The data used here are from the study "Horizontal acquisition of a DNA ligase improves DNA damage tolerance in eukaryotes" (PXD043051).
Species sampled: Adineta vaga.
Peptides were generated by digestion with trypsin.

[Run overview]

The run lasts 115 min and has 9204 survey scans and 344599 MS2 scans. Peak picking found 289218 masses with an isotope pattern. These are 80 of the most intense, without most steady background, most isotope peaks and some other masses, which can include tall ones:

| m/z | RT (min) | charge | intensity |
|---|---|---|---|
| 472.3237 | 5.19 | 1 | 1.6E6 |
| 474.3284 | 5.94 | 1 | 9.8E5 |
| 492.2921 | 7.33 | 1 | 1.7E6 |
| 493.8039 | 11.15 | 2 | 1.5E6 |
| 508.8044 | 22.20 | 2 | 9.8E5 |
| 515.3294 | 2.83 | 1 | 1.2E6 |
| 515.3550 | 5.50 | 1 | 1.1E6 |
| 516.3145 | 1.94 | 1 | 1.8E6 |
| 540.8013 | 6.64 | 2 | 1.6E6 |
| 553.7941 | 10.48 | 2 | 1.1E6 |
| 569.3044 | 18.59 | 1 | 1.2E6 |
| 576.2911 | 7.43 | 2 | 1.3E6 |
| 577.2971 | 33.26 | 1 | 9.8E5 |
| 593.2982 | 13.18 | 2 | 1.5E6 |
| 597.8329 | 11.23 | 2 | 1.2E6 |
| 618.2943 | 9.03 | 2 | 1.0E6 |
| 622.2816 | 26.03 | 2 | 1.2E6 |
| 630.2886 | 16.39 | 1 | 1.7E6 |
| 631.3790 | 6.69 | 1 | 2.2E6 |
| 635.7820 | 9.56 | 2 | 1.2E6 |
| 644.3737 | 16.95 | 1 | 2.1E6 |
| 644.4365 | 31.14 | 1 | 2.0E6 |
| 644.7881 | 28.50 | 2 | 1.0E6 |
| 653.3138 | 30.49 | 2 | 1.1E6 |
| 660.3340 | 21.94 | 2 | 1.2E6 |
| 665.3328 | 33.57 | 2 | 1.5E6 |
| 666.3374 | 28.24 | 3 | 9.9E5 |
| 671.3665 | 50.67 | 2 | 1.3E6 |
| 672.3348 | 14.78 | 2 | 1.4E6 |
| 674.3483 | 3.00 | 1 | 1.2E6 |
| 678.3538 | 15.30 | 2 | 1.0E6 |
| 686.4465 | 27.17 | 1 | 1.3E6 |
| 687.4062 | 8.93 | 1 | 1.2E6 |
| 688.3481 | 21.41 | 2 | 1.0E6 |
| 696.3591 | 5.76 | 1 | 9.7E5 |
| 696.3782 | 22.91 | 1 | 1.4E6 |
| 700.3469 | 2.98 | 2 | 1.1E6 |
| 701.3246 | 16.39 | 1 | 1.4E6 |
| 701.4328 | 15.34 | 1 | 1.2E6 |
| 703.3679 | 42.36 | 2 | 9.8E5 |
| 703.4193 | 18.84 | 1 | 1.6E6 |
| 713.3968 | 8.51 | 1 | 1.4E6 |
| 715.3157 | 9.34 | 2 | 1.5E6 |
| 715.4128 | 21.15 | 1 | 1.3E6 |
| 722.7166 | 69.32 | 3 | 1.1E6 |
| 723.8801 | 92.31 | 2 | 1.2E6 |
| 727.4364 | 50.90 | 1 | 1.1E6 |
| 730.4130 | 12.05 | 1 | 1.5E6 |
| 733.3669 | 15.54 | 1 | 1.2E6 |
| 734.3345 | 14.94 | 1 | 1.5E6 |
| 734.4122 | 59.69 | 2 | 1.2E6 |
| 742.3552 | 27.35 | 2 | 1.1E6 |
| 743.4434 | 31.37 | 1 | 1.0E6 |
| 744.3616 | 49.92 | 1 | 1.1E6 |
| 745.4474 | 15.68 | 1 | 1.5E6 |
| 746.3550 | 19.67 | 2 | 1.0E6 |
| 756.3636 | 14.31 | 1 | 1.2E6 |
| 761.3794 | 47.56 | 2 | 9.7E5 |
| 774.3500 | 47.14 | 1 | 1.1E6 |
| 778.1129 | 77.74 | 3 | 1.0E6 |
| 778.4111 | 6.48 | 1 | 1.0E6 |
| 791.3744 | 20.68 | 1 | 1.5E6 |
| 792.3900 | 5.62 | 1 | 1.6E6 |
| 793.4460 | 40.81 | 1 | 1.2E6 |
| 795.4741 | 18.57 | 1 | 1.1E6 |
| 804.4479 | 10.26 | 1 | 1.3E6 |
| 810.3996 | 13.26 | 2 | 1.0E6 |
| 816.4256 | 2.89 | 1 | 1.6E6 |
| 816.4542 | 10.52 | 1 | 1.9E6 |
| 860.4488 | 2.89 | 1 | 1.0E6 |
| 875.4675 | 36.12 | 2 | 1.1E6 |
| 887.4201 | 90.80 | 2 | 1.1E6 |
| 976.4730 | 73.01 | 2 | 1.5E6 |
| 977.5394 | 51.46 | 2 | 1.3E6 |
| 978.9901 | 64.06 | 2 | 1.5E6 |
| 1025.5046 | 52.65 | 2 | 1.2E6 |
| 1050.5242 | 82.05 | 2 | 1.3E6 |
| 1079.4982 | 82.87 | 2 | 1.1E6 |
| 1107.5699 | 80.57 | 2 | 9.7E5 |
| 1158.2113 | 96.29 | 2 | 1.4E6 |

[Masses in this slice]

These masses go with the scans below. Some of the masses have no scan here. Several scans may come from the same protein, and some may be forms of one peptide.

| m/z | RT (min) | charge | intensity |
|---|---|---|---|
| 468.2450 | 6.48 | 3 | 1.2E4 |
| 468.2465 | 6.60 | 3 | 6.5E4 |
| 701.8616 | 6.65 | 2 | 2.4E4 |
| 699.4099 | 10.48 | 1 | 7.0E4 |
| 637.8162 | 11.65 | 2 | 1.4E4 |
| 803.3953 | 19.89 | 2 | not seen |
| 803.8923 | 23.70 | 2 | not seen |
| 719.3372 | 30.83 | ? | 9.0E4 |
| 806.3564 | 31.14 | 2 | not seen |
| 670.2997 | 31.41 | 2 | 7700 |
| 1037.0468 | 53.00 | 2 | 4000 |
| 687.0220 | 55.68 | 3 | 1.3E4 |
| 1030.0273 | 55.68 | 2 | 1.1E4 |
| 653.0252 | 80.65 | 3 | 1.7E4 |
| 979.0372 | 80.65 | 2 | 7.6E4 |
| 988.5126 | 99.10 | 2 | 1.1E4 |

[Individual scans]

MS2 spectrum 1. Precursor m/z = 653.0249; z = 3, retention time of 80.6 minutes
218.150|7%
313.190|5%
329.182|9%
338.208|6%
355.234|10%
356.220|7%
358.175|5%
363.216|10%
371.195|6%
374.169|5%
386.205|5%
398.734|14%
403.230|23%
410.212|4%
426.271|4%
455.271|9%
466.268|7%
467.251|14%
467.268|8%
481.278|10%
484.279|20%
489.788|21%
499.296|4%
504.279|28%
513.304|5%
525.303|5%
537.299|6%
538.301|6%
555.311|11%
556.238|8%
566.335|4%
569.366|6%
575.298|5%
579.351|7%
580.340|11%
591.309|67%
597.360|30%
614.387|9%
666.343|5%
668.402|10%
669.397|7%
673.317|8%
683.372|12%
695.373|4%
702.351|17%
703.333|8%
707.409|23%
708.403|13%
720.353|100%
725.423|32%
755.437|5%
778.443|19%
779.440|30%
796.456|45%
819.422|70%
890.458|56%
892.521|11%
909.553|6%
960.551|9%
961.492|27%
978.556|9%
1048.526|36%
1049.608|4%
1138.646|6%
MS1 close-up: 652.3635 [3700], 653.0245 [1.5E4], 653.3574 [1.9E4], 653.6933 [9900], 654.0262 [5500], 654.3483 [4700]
Possible sequences:
1) QLLELQALSAAVESTGQAK: 99%
Ion assignments: y2 = 218.150 | int LQA = 313.190 | y3-NH3 = 329.182 | b3-NH3 = 338.208 | b3 = 355.234 | int LLE = 356.220 | int TGQA = 358.175 | int ELQ = 371.195 | int STGQ = 374.169 | y4-NH3 = 386.205 | y4 = 403.230 | y8^2 = 410.212 | int LQAL = 426.271 | b4-H2O = 466.268 | b4-NH3 = 467.251 | b4 = 484.279 | y5 = 504.279 | a5 = 569.366 | b5-H2O = 579.351 | b5-NH3 = 580.340 | y6 = 591.309 | b5 = 597.360 | y7-NH3 = 703.333 | b6-H2O = 707.409 | y7 = 720.353 | b6 = 725.423 | b7-H2O = 778.443 | b7 = 796.456 | y8 = 819.422 | y9 = 890.458 | b8-NH3 = 892.521 | y10 = 961.492 | b9-H2O = 978.556 | y11 = 1048.526 | b10-H2O = 1049.608 | b11 = 1138.646

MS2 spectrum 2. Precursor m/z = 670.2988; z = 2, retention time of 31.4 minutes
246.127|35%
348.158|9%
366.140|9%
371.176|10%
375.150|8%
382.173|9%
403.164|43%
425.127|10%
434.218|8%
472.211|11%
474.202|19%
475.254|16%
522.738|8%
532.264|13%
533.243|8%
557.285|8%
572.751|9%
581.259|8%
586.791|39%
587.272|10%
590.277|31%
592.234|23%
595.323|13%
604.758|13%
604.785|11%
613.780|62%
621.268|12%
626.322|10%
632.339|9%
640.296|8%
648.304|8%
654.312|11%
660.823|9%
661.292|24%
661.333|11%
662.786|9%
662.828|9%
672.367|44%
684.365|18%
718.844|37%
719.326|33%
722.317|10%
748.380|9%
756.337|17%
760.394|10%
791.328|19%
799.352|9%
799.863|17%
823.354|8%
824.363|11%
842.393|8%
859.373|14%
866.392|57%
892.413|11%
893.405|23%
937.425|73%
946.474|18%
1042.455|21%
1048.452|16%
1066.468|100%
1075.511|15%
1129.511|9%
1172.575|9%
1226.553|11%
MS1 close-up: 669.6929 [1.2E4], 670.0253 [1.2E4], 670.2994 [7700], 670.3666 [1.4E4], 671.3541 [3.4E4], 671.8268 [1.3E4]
Possible sequences:
1) C[Carbamidomethyl]IEAFEDEQAK: 99%
Ion assignments: a2 = 246.127 | int EAF = 348.158 | b3 = 403.164 | b4 = 474.202 | y4 = 475.254 | y5 = 590.277 | b5 = 621.268 | precursor-H2O^2 = 661.292 | y6 = 719.326 | y7 = 866.392 | y8 = 937.425 | y9-H2O = 1048.452 | y9 = 1066.468

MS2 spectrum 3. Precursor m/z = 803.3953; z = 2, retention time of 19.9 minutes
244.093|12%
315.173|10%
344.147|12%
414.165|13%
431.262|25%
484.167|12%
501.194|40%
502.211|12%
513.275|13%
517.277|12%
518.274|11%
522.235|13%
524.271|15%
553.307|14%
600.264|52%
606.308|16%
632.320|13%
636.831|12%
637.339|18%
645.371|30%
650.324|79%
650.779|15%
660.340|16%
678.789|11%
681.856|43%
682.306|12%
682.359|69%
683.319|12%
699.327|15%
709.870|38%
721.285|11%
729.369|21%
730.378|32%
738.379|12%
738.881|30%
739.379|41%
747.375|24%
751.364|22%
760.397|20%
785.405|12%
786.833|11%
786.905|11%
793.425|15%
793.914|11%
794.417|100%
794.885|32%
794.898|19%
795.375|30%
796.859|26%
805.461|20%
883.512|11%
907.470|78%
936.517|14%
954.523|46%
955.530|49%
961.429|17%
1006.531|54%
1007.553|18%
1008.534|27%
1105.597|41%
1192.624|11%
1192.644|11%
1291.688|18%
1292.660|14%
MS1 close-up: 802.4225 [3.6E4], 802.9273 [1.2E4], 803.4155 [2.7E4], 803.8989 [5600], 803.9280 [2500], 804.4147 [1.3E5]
Possible sequences:
1) NEAGEVVFDKNGQAK: 99%
Ion assignments: b2 = 244.093 | b5-NH3 = 484.167 | b5 = 501.194 | y5 = 517.277 | y10^2 = 553.307 | b6 = 600.264 | y12-H2O^2 = 637.339 | y6 = 645.371 | y13^2 = 681.856 | b7-NH3 = 682.306 | y13^2 M+1 = 682.359 | b7 = 699.327 | y7 = 760.397 | precursor-NH3^2 = 794.885 | y8 = 907.470 | b9 = 961.429 | y9 = 1006.531 | y10 = 1105.597 | y12 = 1291.688

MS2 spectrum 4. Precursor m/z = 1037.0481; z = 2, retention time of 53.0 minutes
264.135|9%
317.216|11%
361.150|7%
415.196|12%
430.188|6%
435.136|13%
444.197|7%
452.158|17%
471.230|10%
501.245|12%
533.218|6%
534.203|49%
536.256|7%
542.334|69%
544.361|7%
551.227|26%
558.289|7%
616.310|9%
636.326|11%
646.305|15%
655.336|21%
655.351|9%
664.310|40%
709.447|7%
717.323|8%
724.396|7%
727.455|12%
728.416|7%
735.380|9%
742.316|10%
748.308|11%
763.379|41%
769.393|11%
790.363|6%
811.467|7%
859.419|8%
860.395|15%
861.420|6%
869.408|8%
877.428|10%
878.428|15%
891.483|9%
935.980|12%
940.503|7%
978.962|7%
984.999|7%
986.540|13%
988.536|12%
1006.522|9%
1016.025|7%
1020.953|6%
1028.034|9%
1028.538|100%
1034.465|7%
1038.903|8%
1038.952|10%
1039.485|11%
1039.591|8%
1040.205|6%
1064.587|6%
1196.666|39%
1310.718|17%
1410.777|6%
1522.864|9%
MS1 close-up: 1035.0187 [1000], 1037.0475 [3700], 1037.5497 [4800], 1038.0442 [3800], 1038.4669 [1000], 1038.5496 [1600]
Possible sequences: not identified

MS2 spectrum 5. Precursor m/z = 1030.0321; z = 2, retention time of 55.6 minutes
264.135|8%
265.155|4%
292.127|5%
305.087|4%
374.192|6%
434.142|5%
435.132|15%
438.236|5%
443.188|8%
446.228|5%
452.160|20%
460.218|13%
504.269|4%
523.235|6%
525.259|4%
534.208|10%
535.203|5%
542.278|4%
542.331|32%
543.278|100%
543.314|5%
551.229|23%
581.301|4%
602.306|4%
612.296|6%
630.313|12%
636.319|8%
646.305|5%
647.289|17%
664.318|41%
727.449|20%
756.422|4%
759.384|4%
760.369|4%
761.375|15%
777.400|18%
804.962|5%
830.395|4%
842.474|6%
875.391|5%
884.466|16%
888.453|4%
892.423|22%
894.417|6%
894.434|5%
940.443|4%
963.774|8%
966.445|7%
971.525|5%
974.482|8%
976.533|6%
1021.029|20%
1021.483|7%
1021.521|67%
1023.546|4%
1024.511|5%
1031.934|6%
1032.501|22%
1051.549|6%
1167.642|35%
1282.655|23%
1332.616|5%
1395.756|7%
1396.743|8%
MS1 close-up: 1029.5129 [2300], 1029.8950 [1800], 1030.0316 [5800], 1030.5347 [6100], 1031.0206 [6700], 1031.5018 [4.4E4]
Possible sequences:
1) QYC[Carbamidomethyl]VILDPVEDGKPQLGK: 99%
Ion assignments: a2 = 264.135 | b2 = 292.127 | b3-H2O = 434.142 | b3-NH3 = 435.132 | b3 = 452.160 | a4 = 523.235 | b4-NH3 = 534.208 | y5 = 542.331 | b4 = 551.229 | a5 = 636.319 | b5-H2O = 646.305 | b5-NH3 = 647.289 | b5 = 664.318 | y7 = 727.449 | b6-H2O = 759.384 | b6-NH3 = 760.369 | b6 = 777.400 | y8 = 842.474 | b7-NH3 = 875.391 | y16^2 = 884.466 | b7 = 892.423 | y9 = 971.525 | precursor-H2O^2 = 1021.029 | precursor-NH3^2 = 1021.521 | y11 = 1167.642 | y12 = 1282.655 | b11 = 1332.616 | y13 = 1395.756

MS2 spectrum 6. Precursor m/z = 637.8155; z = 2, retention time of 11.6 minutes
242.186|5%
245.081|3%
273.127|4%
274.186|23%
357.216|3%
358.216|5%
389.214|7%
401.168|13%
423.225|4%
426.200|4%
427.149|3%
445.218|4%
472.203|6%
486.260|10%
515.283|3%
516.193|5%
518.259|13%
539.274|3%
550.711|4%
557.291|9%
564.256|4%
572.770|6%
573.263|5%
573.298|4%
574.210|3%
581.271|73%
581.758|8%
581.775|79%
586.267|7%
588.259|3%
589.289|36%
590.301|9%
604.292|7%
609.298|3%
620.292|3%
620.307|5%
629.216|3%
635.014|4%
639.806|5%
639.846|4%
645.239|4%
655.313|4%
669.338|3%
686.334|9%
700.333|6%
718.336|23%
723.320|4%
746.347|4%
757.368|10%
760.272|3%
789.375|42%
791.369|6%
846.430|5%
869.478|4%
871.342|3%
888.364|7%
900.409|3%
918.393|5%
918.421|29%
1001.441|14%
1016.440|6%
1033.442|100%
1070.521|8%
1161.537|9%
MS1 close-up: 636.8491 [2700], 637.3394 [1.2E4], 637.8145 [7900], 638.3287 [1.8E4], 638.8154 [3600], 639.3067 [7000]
Possible sequences:
1) IKDEAEAEDVR: 99%
Ion assignments: b2 = 242.186 | y2 = 274.186 | b3 = 357.216 | y3 = 389.214 | int EAEA = 401.168 | b4 = 486.260 | y4 = 518.259 | b5-H2O = 539.274 | b5 = 557.291 | y10^2 = 581.271 | y10^2 M+1 = 581.775 | y5 = 589.289 | b6 = 686.334 | y6-H2O = 700.333 | y6 = 718.336 | b7 = 757.368 | y7 = 789.375 | y8-H2O = 900.409 | y8 = 918.421 | b9 = 1001.441 | y9 = 1033.442 | y10 = 1161.537

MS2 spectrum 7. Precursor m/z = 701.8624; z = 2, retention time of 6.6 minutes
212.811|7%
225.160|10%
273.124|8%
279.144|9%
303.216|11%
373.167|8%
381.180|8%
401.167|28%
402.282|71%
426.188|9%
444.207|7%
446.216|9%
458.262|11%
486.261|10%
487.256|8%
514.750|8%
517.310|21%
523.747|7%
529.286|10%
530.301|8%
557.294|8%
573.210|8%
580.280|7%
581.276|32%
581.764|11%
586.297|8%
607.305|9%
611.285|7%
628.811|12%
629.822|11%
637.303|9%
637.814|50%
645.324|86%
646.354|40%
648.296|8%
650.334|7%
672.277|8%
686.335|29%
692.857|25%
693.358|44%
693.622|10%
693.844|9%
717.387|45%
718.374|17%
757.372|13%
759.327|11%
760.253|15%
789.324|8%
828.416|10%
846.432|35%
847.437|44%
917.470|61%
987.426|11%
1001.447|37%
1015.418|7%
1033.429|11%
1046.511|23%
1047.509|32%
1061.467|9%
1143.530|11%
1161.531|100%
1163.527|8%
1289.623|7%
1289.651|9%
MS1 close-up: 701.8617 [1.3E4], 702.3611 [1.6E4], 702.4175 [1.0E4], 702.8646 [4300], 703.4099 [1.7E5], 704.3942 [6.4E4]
Compared with scan 6, the neutral mass is about 128.09 Da heavier. Recurring here: that scan's b4, b5, b6, b7 and b9. Shifted by that mass: that scan's y2 to 402.282 (y3 here), y3 to 517.310 (y4 here), y4 to 646.354 (y5 here), y5 to 717.387 (y6 here), y6 to 846.432 (y7 here).
Possible sequences:
1) IKDEAEAEDVRK: 99%
Ion assignments: b2-NH3 = 225.160 | y2 = 303.216 | int EAEA = 401.167 | y3 = 402.282 | int KDEA = 444.207 | a4 = 458.262 | b4 = 486.261 | y9-H2O^2 = 514.750 | y4 = 517.310 | b5 = 557.294 | y10^2 = 581.276 | b11^2 = 628.811 | y11^2 = 645.324 | y5 = 646.354 | b6 = 686.335 | precursor-H2O^2 = 692.857 | precursor-NH3^2 = 693.358 | y6 = 717.387 | b7 = 757.372 | y7-H2O = 828.416 | y7 = 846.432 | y8 = 917.470 | b9 = 1001.447 | y9 = 1046.511 | y10-H2O = 1143.530 | y10 = 1161.531 | y11 = 1289.623

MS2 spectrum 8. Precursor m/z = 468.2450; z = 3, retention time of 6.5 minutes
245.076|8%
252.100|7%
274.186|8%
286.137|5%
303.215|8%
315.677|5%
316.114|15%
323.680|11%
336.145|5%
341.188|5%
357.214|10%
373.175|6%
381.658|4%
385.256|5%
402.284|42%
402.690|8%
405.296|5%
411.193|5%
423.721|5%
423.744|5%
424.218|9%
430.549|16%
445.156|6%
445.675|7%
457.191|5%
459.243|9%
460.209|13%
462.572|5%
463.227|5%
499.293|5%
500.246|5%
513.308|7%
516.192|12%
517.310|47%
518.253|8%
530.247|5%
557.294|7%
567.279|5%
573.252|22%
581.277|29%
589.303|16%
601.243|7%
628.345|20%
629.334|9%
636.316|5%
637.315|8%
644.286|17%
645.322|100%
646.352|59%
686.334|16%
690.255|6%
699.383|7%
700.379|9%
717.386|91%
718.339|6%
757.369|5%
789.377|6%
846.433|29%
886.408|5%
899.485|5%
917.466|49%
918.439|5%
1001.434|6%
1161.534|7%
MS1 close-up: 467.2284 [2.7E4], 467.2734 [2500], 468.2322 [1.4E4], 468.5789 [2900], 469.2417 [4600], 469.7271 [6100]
The same neutral mass as scan 7, in a different charge state and at about the same time. Shared peaks include scan 7's y4, y5, y6, y7, y8, y10, y10^2 and y11^2.
Possible sequences:
1) IKDEAEAEDVRK: 99%
Ion assignments: int DE = 245.076 | y2 = 303.215 | int DEA = 316.114 | y5^2 = 323.680 | b3 = 357.214 | int KDE = 373.175 | y3-NH3 = 385.256 | y3 = 402.284 | y7^2 = 423.721 | y11^3 = 430.549 | int DEAE = 445.156 | y8^2 = 459.243 | precursor-NH3^3 = 462.572 | y4-H2O = 499.293 | int EDVR = 500.246 | y4 = 517.310 | b5 = 557.294 | y10^2 = 581.277 | y5-H2O = 628.345 | y5-NH3 = 629.334 | y11-H2O^2 = 636.316 | y11^2 = 645.322 | y5 = 646.352 | b6 = 686.334 | y6-H2O = 699.383 | y6 = 717.386 | b7 = 757.369 | y7 = 846.433 | b8 = 886.408 | y8 = 917.466 | b9 = 1001.434 | y10 = 1161.534

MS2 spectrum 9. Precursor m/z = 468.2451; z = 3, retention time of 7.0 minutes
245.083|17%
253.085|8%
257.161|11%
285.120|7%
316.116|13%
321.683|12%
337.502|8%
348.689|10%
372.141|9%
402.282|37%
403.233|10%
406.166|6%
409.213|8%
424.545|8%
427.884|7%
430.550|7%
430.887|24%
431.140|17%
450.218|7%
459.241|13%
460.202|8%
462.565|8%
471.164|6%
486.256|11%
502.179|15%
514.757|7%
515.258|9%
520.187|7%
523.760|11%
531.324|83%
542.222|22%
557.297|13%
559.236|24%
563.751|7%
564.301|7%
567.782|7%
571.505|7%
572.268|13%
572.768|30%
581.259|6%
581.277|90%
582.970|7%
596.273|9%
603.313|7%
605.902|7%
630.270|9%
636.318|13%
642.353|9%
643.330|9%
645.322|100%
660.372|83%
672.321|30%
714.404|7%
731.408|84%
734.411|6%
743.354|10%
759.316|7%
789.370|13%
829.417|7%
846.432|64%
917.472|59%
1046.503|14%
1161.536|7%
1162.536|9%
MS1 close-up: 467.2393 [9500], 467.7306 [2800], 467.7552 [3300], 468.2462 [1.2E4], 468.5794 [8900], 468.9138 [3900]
Possible sequences:
1) IKDEADAEEVRK: 98%
Ion assignments: y4-H2O^2 = 257.161 | int DEA = 316.116 | y5-H2O^2 = 321.683 | y3 = 402.282 | y11^3 = 430.550 | int DEAD = 431.140 | y8^2 = 459.241 | precursor-NH3^3 = 462.565 | b4 = 486.256 | y9-H2O^2 = 514.757 | y9-H2O^2 M+1 = 515.258 | y9^2 = 523.760 | y4 = 531.324 | b5 = 557.297 | y10-H2O^2 = 572.268 | y10-NH3^2 = 572.768 | y10^2 = 581.277 | y11-H2O^2 = 636.318 | y5-H2O = 642.353 | y5-NH3 = 643.330 | y11^2 = 645.322 | y5 = 660.372 | b6 = 672.321 | y6 = 731.408 | b7 = 743.354 | y7-NH3 = 829.417 | y7 = 846.432 | y8 = 917.472 | y9 = 1046.503 | y10 = 1161.536 | y10 M+1 = 1162.536

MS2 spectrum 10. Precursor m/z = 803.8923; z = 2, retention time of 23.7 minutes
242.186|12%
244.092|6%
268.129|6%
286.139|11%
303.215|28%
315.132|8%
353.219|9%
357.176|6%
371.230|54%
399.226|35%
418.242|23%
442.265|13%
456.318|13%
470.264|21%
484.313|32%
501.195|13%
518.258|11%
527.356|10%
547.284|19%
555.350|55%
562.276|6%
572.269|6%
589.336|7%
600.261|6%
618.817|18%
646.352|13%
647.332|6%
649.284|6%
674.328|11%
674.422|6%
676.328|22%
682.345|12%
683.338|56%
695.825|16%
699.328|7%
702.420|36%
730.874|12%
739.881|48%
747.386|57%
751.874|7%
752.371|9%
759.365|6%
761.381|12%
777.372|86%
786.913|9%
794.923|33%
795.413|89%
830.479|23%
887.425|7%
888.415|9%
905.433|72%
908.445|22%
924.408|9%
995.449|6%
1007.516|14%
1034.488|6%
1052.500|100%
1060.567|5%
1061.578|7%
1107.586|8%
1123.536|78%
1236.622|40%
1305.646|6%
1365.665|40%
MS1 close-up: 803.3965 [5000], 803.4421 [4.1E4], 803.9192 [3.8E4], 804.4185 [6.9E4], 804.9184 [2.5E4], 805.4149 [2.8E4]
Relative to scan 3, the neutral mass is about 0.99 Da heavier. Shared peaks include that scan's b2, b5, b6 and b7. Moved by the same mass: scan 3's y5 to 518.258, y6 to 646.352, y7 to 761.381, y8 to 908.445, y9 to 1007.516.
Possible sequences:
1) NEAGEVVFDKN[Deamidated]GQAK: 60%
2) NEAGEVVFDKNGQ[Deamidated]AK: 10%
These differ only in where the modification sits.
Ion assignments, taking the likeliest candidate: b2 = 244.092 | b3 = 315.132 | b5 = 501.195 | y5 = 518.258 | a6 = 572.269 | b6 = 600.261 | y6 = 646.352 | y13^2 = 682.345 | b7 = 699.328 | y7 = 761.381 | y8 = 908.445 | y9 = 1007.516

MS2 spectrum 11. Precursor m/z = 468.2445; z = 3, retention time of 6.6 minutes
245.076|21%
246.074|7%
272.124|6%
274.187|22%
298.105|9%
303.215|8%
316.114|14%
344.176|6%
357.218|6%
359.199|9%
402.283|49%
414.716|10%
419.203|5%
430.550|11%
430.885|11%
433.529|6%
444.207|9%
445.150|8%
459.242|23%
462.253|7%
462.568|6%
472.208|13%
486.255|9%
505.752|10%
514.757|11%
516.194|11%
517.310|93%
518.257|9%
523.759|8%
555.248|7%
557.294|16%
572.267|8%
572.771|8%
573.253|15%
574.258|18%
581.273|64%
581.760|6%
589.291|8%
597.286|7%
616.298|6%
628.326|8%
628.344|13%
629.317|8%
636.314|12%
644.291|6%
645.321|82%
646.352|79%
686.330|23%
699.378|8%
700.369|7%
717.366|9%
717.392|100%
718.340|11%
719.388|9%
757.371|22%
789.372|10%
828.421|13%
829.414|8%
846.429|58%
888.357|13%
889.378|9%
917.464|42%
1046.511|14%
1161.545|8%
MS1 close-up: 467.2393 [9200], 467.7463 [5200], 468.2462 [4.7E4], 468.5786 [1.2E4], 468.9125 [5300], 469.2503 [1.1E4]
Same neutral mass as scan 7, at another charge and at about the same time. Shared peaks include that scan's y5, y6, y7, y8, y9, y10, y10^2 and y11^2.
Possible sequences:
1) IKDEAEAEDVRK: 99%
Ion assignments: int DE = 245.076 | int AEA = 272.124 | int DEA-H2O = 298.105 | y2 = 303.215 | int DEA = 316.114 | b3 = 357.218 | y6^2 = 359.199 | y3 = 402.283 | y7-H2O^2 = 414.716 | y11^3 = 430.550 | y11^3 M+1 = 430.885 | int KDEA = 444.207 | y8^2 = 459.242 | precursor-NH3^3 = 462.568 | b4 = 486.255 | y9-H2O^2 = 514.757 | y4 = 517.310 | y9^2 = 523.759 | b5 = 557.294 | y10-H2O^2 = 572.267 | y10-H2O^2 M+1 = 572.771 | y10^2 = 581.273 | y5-H2O = 628.344 | y11-H2O^2 = 636.314 | y11^2 = 645.321 | y5 = 646.352 | b6 = 686.330 | y6-H2O = 699.378 | y6-NH3 = 700.369 | y6 = 717.392 | b7 = 757.371 | y7-H2O = 828.421 | y7-NH3 = 829.414 | y7 = 846.429 | y8 = 917.464 | y9 = 1046.511 | y10 = 1161.545

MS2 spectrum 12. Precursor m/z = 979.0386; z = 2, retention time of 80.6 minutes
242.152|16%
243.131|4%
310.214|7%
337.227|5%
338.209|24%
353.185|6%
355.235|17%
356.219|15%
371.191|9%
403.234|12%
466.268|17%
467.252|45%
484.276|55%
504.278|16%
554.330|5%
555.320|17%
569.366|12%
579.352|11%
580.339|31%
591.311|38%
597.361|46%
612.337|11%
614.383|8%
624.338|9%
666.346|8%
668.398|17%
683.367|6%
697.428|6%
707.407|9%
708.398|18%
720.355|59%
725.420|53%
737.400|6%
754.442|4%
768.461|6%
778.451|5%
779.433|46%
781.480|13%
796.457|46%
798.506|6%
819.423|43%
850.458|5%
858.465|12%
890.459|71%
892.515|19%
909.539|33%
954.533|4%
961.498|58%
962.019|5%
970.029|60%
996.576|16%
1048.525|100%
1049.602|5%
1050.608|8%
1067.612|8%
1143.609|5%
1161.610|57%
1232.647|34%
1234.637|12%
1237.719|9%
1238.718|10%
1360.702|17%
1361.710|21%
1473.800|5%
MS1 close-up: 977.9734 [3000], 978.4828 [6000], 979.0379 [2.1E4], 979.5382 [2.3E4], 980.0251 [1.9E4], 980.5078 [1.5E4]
Same neutral mass as scan 1, at another charge and at about the same time. Shared peaks include scan 1's y4, y5, y6, y7, y8, y9, y10 and y11.
Possible sequences:
1) QLLELQALSAAVESTGQAK: 99%
Ion assignments: b2 = 242.152 | b3-H2O = 337.227 | b3-NH3 = 338.209 | int ELQ-H2O = 353.185 | b3 = 355.235 | int LLE = 356.219 | int ELQ = 371.191 | y4 = 403.234 | b4-H2O = 466.268 | b4-NH3 = 467.252 | b4 = 484.276 | y5 = 504.278 | a5 = 569.366 | b5-H2O = 579.352 | b5-NH3 = 580.339 | y6 = 591.311 | b5 = 597.361 | a6 = 697.428 | b6-H2O = 707.407 | b6-NH3 = 708.398 | y7 = 720.355 | b6 = 725.420 | y15^2 = 737.400 | a7 = 768.461 | b7-H2O = 778.451 | b7-NH3 = 779.433 | b7 = 796.457 | y8 = 819.423 | y17^2 = 858.465 | y9 = 890.459 | b8-NH3 = 892.515 | b8 = 909.539 | y10 = 961.498 | precursor-H2O^2 = 970.029 | b9 = 996.576 | y11 = 1048.525 | b10-H2O = 1049.602 | b10 = 1067.612 | y12-H2O = 1143.609 | y12 = 1161.610 | y13 = 1232.647 | b12 = 1237.719 | b12 M+1 = 1238.718 | y14 = 1360.702 | y14 M+1 = 1361.710 | y15 = 1473.800

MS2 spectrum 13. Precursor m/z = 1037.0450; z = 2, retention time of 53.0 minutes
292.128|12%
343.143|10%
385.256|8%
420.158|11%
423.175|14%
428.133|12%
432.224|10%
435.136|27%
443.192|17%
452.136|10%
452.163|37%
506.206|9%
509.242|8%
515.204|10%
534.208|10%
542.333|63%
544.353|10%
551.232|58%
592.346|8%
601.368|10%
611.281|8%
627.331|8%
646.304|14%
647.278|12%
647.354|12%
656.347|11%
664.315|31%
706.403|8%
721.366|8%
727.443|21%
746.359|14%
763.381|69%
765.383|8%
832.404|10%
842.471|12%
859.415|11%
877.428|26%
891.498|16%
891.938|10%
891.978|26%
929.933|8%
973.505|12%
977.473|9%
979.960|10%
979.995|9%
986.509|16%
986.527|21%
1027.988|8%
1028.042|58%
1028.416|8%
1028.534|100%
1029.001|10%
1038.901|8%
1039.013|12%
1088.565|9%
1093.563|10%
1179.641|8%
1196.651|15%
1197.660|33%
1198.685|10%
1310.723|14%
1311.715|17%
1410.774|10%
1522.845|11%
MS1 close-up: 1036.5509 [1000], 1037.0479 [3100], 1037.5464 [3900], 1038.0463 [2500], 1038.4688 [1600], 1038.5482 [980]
Possible sequences:
1) QYC[Carbamidomethyl]VILDPVE[Methyl]DGKPQLGK: 20%
2) QYC[Carbamidomethyl]VILD[Methyl]PVEDGKPQLGK: 15%
These differ only in where the modification sits.
Ion assignments, taking the likeliest candidate: b2 = 292.128 | int YC[Carbamidomethyl]V = 423.175 | b3-NH3 = 435.136 | b3 = 452.163 | b4-NH3 = 534.208 | y5 = 542.333 | b4 = 551.232 | b5-H2O = 646.304 | b5-NH3 = 647.278 | b5 = 664.315 | y7 = 727.443 | y8 = 842.471 | precursor-H2O^2 = 1028.042 | precursor-NH3^2 = 1028.534 | b9 = 1088.565 | y14 = 1522.845

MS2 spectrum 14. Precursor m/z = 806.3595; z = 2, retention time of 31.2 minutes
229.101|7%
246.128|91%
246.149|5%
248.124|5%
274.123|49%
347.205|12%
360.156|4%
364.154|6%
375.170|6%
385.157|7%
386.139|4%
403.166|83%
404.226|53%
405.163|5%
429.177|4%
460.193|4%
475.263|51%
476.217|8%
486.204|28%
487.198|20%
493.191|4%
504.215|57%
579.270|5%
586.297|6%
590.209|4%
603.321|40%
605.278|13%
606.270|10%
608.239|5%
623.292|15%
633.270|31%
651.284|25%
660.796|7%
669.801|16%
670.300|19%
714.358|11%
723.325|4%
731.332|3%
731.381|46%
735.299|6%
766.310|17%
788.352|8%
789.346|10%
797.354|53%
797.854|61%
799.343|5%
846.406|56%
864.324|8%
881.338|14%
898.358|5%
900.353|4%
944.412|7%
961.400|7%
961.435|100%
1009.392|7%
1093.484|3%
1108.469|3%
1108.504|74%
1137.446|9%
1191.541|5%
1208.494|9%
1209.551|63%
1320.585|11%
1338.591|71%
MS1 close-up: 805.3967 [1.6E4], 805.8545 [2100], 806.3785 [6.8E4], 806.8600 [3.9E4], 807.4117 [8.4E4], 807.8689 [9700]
Possible sequences:
1) C[Carbamidomethyl]IETFDNEQAGATR: 40%
2) C[Carbamidomethyl]IETFNDEQAGATR: 30%
The order of two neighbouring residues is in doubt.
Ion assignments, taking the likeliest candidate: a2 = 246.128 | b2 = 274.123 | y3 = 347.205 | a3 = 375.170 | b3-H2O = 385.157 | b3 = 403.166 | y4 = 404.226 | y5 = 475.263 | a4 = 476.217 | b4-H2O = 486.204 | int ETFD = 493.191 | b4 = 504.215 | y6-NH3 = 586.297 | y6 = 603.321 | y11^2 = 605.278 | a5 = 623.292 | b5-H2O = 633.270 | b5 = 651.284 | y12-H2O^2 = 660.796 | y12^2 = 669.801 | y12^2 M+1 = 670.300 | y7-H2O = 714.358 | b6 = 766.310 | precursor-H2O^2 = 797.354 | precursor-NH3^2 = 797.854 | y8 = 846.406 | y9-NH3 = 944.412 | y9 = 961.435 | b8 = 1009.392 | y10 = 1108.504 | b9 = 1137.446 | y11-H2O = 1191.541 | b10 = 1208.494 | y11 = 1209.551 | y12-H2O = 1320.585 | y12 = 1338.591

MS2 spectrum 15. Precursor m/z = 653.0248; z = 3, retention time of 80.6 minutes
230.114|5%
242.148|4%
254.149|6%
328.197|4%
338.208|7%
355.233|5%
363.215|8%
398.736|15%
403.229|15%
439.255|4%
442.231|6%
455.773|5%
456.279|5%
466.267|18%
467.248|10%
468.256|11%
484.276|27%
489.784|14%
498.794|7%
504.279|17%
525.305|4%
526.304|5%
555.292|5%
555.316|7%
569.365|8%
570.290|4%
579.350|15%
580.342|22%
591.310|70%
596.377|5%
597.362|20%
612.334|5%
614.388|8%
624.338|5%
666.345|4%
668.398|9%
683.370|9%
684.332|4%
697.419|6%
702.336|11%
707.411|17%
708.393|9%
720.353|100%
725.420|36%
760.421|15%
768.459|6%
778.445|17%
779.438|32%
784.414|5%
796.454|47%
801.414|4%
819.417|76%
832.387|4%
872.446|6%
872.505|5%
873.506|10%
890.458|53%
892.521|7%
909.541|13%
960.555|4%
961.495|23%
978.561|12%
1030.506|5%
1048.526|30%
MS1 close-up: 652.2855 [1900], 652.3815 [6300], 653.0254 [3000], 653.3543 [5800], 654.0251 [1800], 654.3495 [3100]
Same precursor as scan 1 and at about the same time. Recurring here: that scan's y4, y5, y6, y7, y8, y9, y10 and y11.
Possible sequences:
1) QLLELQALSAAVESTGQAK: 99%
Ion assignments: int SAA = 230.114 | b2 = 242.148 | y3-H2O = 328.197 | b3-NH3 = 338.208 | b3 = 355.233 | y4 = 403.229 | int ELQA = 442.231 | a4 = 456.279 | b4-H2O = 466.267 | b4-NH3 = 467.248 | b4 = 484.276 | y5 = 504.279 | a5 = 569.365 | b5-H2O = 579.350 | y6 = 591.310 | b5 = 597.362 | y7-H2O = 702.336 | b6-H2O = 707.411 | b6-NH3 = 708.393 | y7 = 720.353 | b6 = 725.420 | a7 = 768.459 | b7-H2O = 778.445 | b7-NH3 = 779.438 | b7 = 796.454 | y8-H2O = 801.414 | y8 = 819.417 | y9-H2O = 872.446 | y9 = 890.458 | b8-NH3 = 892.521 | b8 = 909.541 | y10 = 961.495 | b9-H2O = 978.561 | y11-H2O = 1030.506 | y11 = 1048.526

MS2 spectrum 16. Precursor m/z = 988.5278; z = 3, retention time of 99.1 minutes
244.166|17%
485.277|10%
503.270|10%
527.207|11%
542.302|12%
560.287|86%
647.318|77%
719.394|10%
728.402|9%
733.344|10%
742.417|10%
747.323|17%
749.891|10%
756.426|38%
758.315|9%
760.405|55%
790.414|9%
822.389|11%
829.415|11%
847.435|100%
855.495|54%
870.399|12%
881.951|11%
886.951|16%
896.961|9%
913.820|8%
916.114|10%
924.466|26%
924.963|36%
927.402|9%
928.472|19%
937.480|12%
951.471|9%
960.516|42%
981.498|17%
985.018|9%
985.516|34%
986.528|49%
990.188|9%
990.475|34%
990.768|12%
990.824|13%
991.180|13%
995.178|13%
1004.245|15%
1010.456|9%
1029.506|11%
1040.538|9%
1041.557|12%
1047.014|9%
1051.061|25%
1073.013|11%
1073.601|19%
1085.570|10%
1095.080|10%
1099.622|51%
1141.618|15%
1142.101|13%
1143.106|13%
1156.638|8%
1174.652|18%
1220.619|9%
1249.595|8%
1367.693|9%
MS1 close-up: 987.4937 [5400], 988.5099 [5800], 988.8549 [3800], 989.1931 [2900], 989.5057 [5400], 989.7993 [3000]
Possible sequences:
1) IIFGPELVMLGPDEQFTLISLSGC[Carbamidomethyl]VPK at M+3: 85%
2) IIFGPELVMLGPDEQ[Deamidated]FTLISLSGC[Carbamidomethyl]VPK at M+2: 5%
A deamidated peptide is hard to tell from a heavier isotope of the unmodified one.
Ion assignments, taking the likeliest candidate: y2 = 244.166 | y4 = 503.270 | y5 = 560.287 | y6 = 647.318 | y7 = 760.405 | y8 = 847.435 | y16-H2O^2 = 886.951 | y17^2 = 924.466 | y17^2 M+1 = 924.963 | y9 = 960.516 | y10 = 1073.601 | y11-H2O = 1156.638 | y11 = 1174.652 | y25^2 = 1367.693

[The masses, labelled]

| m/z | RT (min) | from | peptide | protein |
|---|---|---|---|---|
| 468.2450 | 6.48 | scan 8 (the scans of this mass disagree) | IKDEAEAEDVRK | a variant or close relative of Major vault protein (A0A815NM19) |
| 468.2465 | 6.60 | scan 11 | IKDEAEAEDVRK | a variant or close relative of Major vault protein (A0A815NM19) |
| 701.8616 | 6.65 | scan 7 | IKDEAEAEDVRK | a variant or close relative of Major vault protein (A0A815NM19) |
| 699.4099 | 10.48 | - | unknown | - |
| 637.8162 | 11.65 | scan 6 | IKDEAEAEDVR | a variant or close relative of Major vault protein (A0A815NM19) |
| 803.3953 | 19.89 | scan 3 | NEAGEVVFDKNGQAK | a variant or close relative of Major vault protein (A0A815NM19) |
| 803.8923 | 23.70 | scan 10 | NEAGEVVFDKN[Deamidated]GQAK (uncertain) | a variant or close relative of Major vault protein (A0A815NM19), if the peptide is right |
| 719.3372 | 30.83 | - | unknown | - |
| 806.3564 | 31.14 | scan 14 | C[Carbamidomethyl]IETFDNEQAGATR (only a guess) | - |
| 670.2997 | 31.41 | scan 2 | C[Carbamidomethyl]IEAFEDEQAK | a variant or close relative of Major vault protein (A0A815NM19) |
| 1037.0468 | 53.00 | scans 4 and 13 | QYC[Carbamidomethyl]VILDPVE[Methyl]DGKPQLGK (only a guess) | a variant or close relative of Major vault protein (A0A815NM19), if the peptide is right |
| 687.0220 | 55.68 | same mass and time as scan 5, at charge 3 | QYC[Carbamidomethyl]VILDPVEDGKPQLGK | a variant or close relative of Major vault protein (A0A815NM19) |
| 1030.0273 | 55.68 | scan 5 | QYC[Carbamidomethyl]VILDPVEDGKPQLGK | a variant or close relative of Major vault protein (A0A815NM19) |
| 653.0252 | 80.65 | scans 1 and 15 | QLLELQALSAAVESTGQAK | a variant or close relative of Major vault protein (A0A815NM19) |
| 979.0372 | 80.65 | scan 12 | QLLELQALSAAVESTGQAK | a variant or close relative of Major vault protein (A0A815NM19) |
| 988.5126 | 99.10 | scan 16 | IIFGPELVMLGPDEQFTLISLSGC[Carbamidomethyl]VPK at M+3 | a variant or close relative of Major vault protein (A0A815NM19) |

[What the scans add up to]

- Scans 1, 2, 3, 5, 6, 7, 8, 9, 11, 12, 15 and 16: 8 peptides of Major vault protein (EDS130_LOCUS38763, A0A815NM19, Adineta ricciae) or of its close relatives. Scans 10 and 13 may belong here too.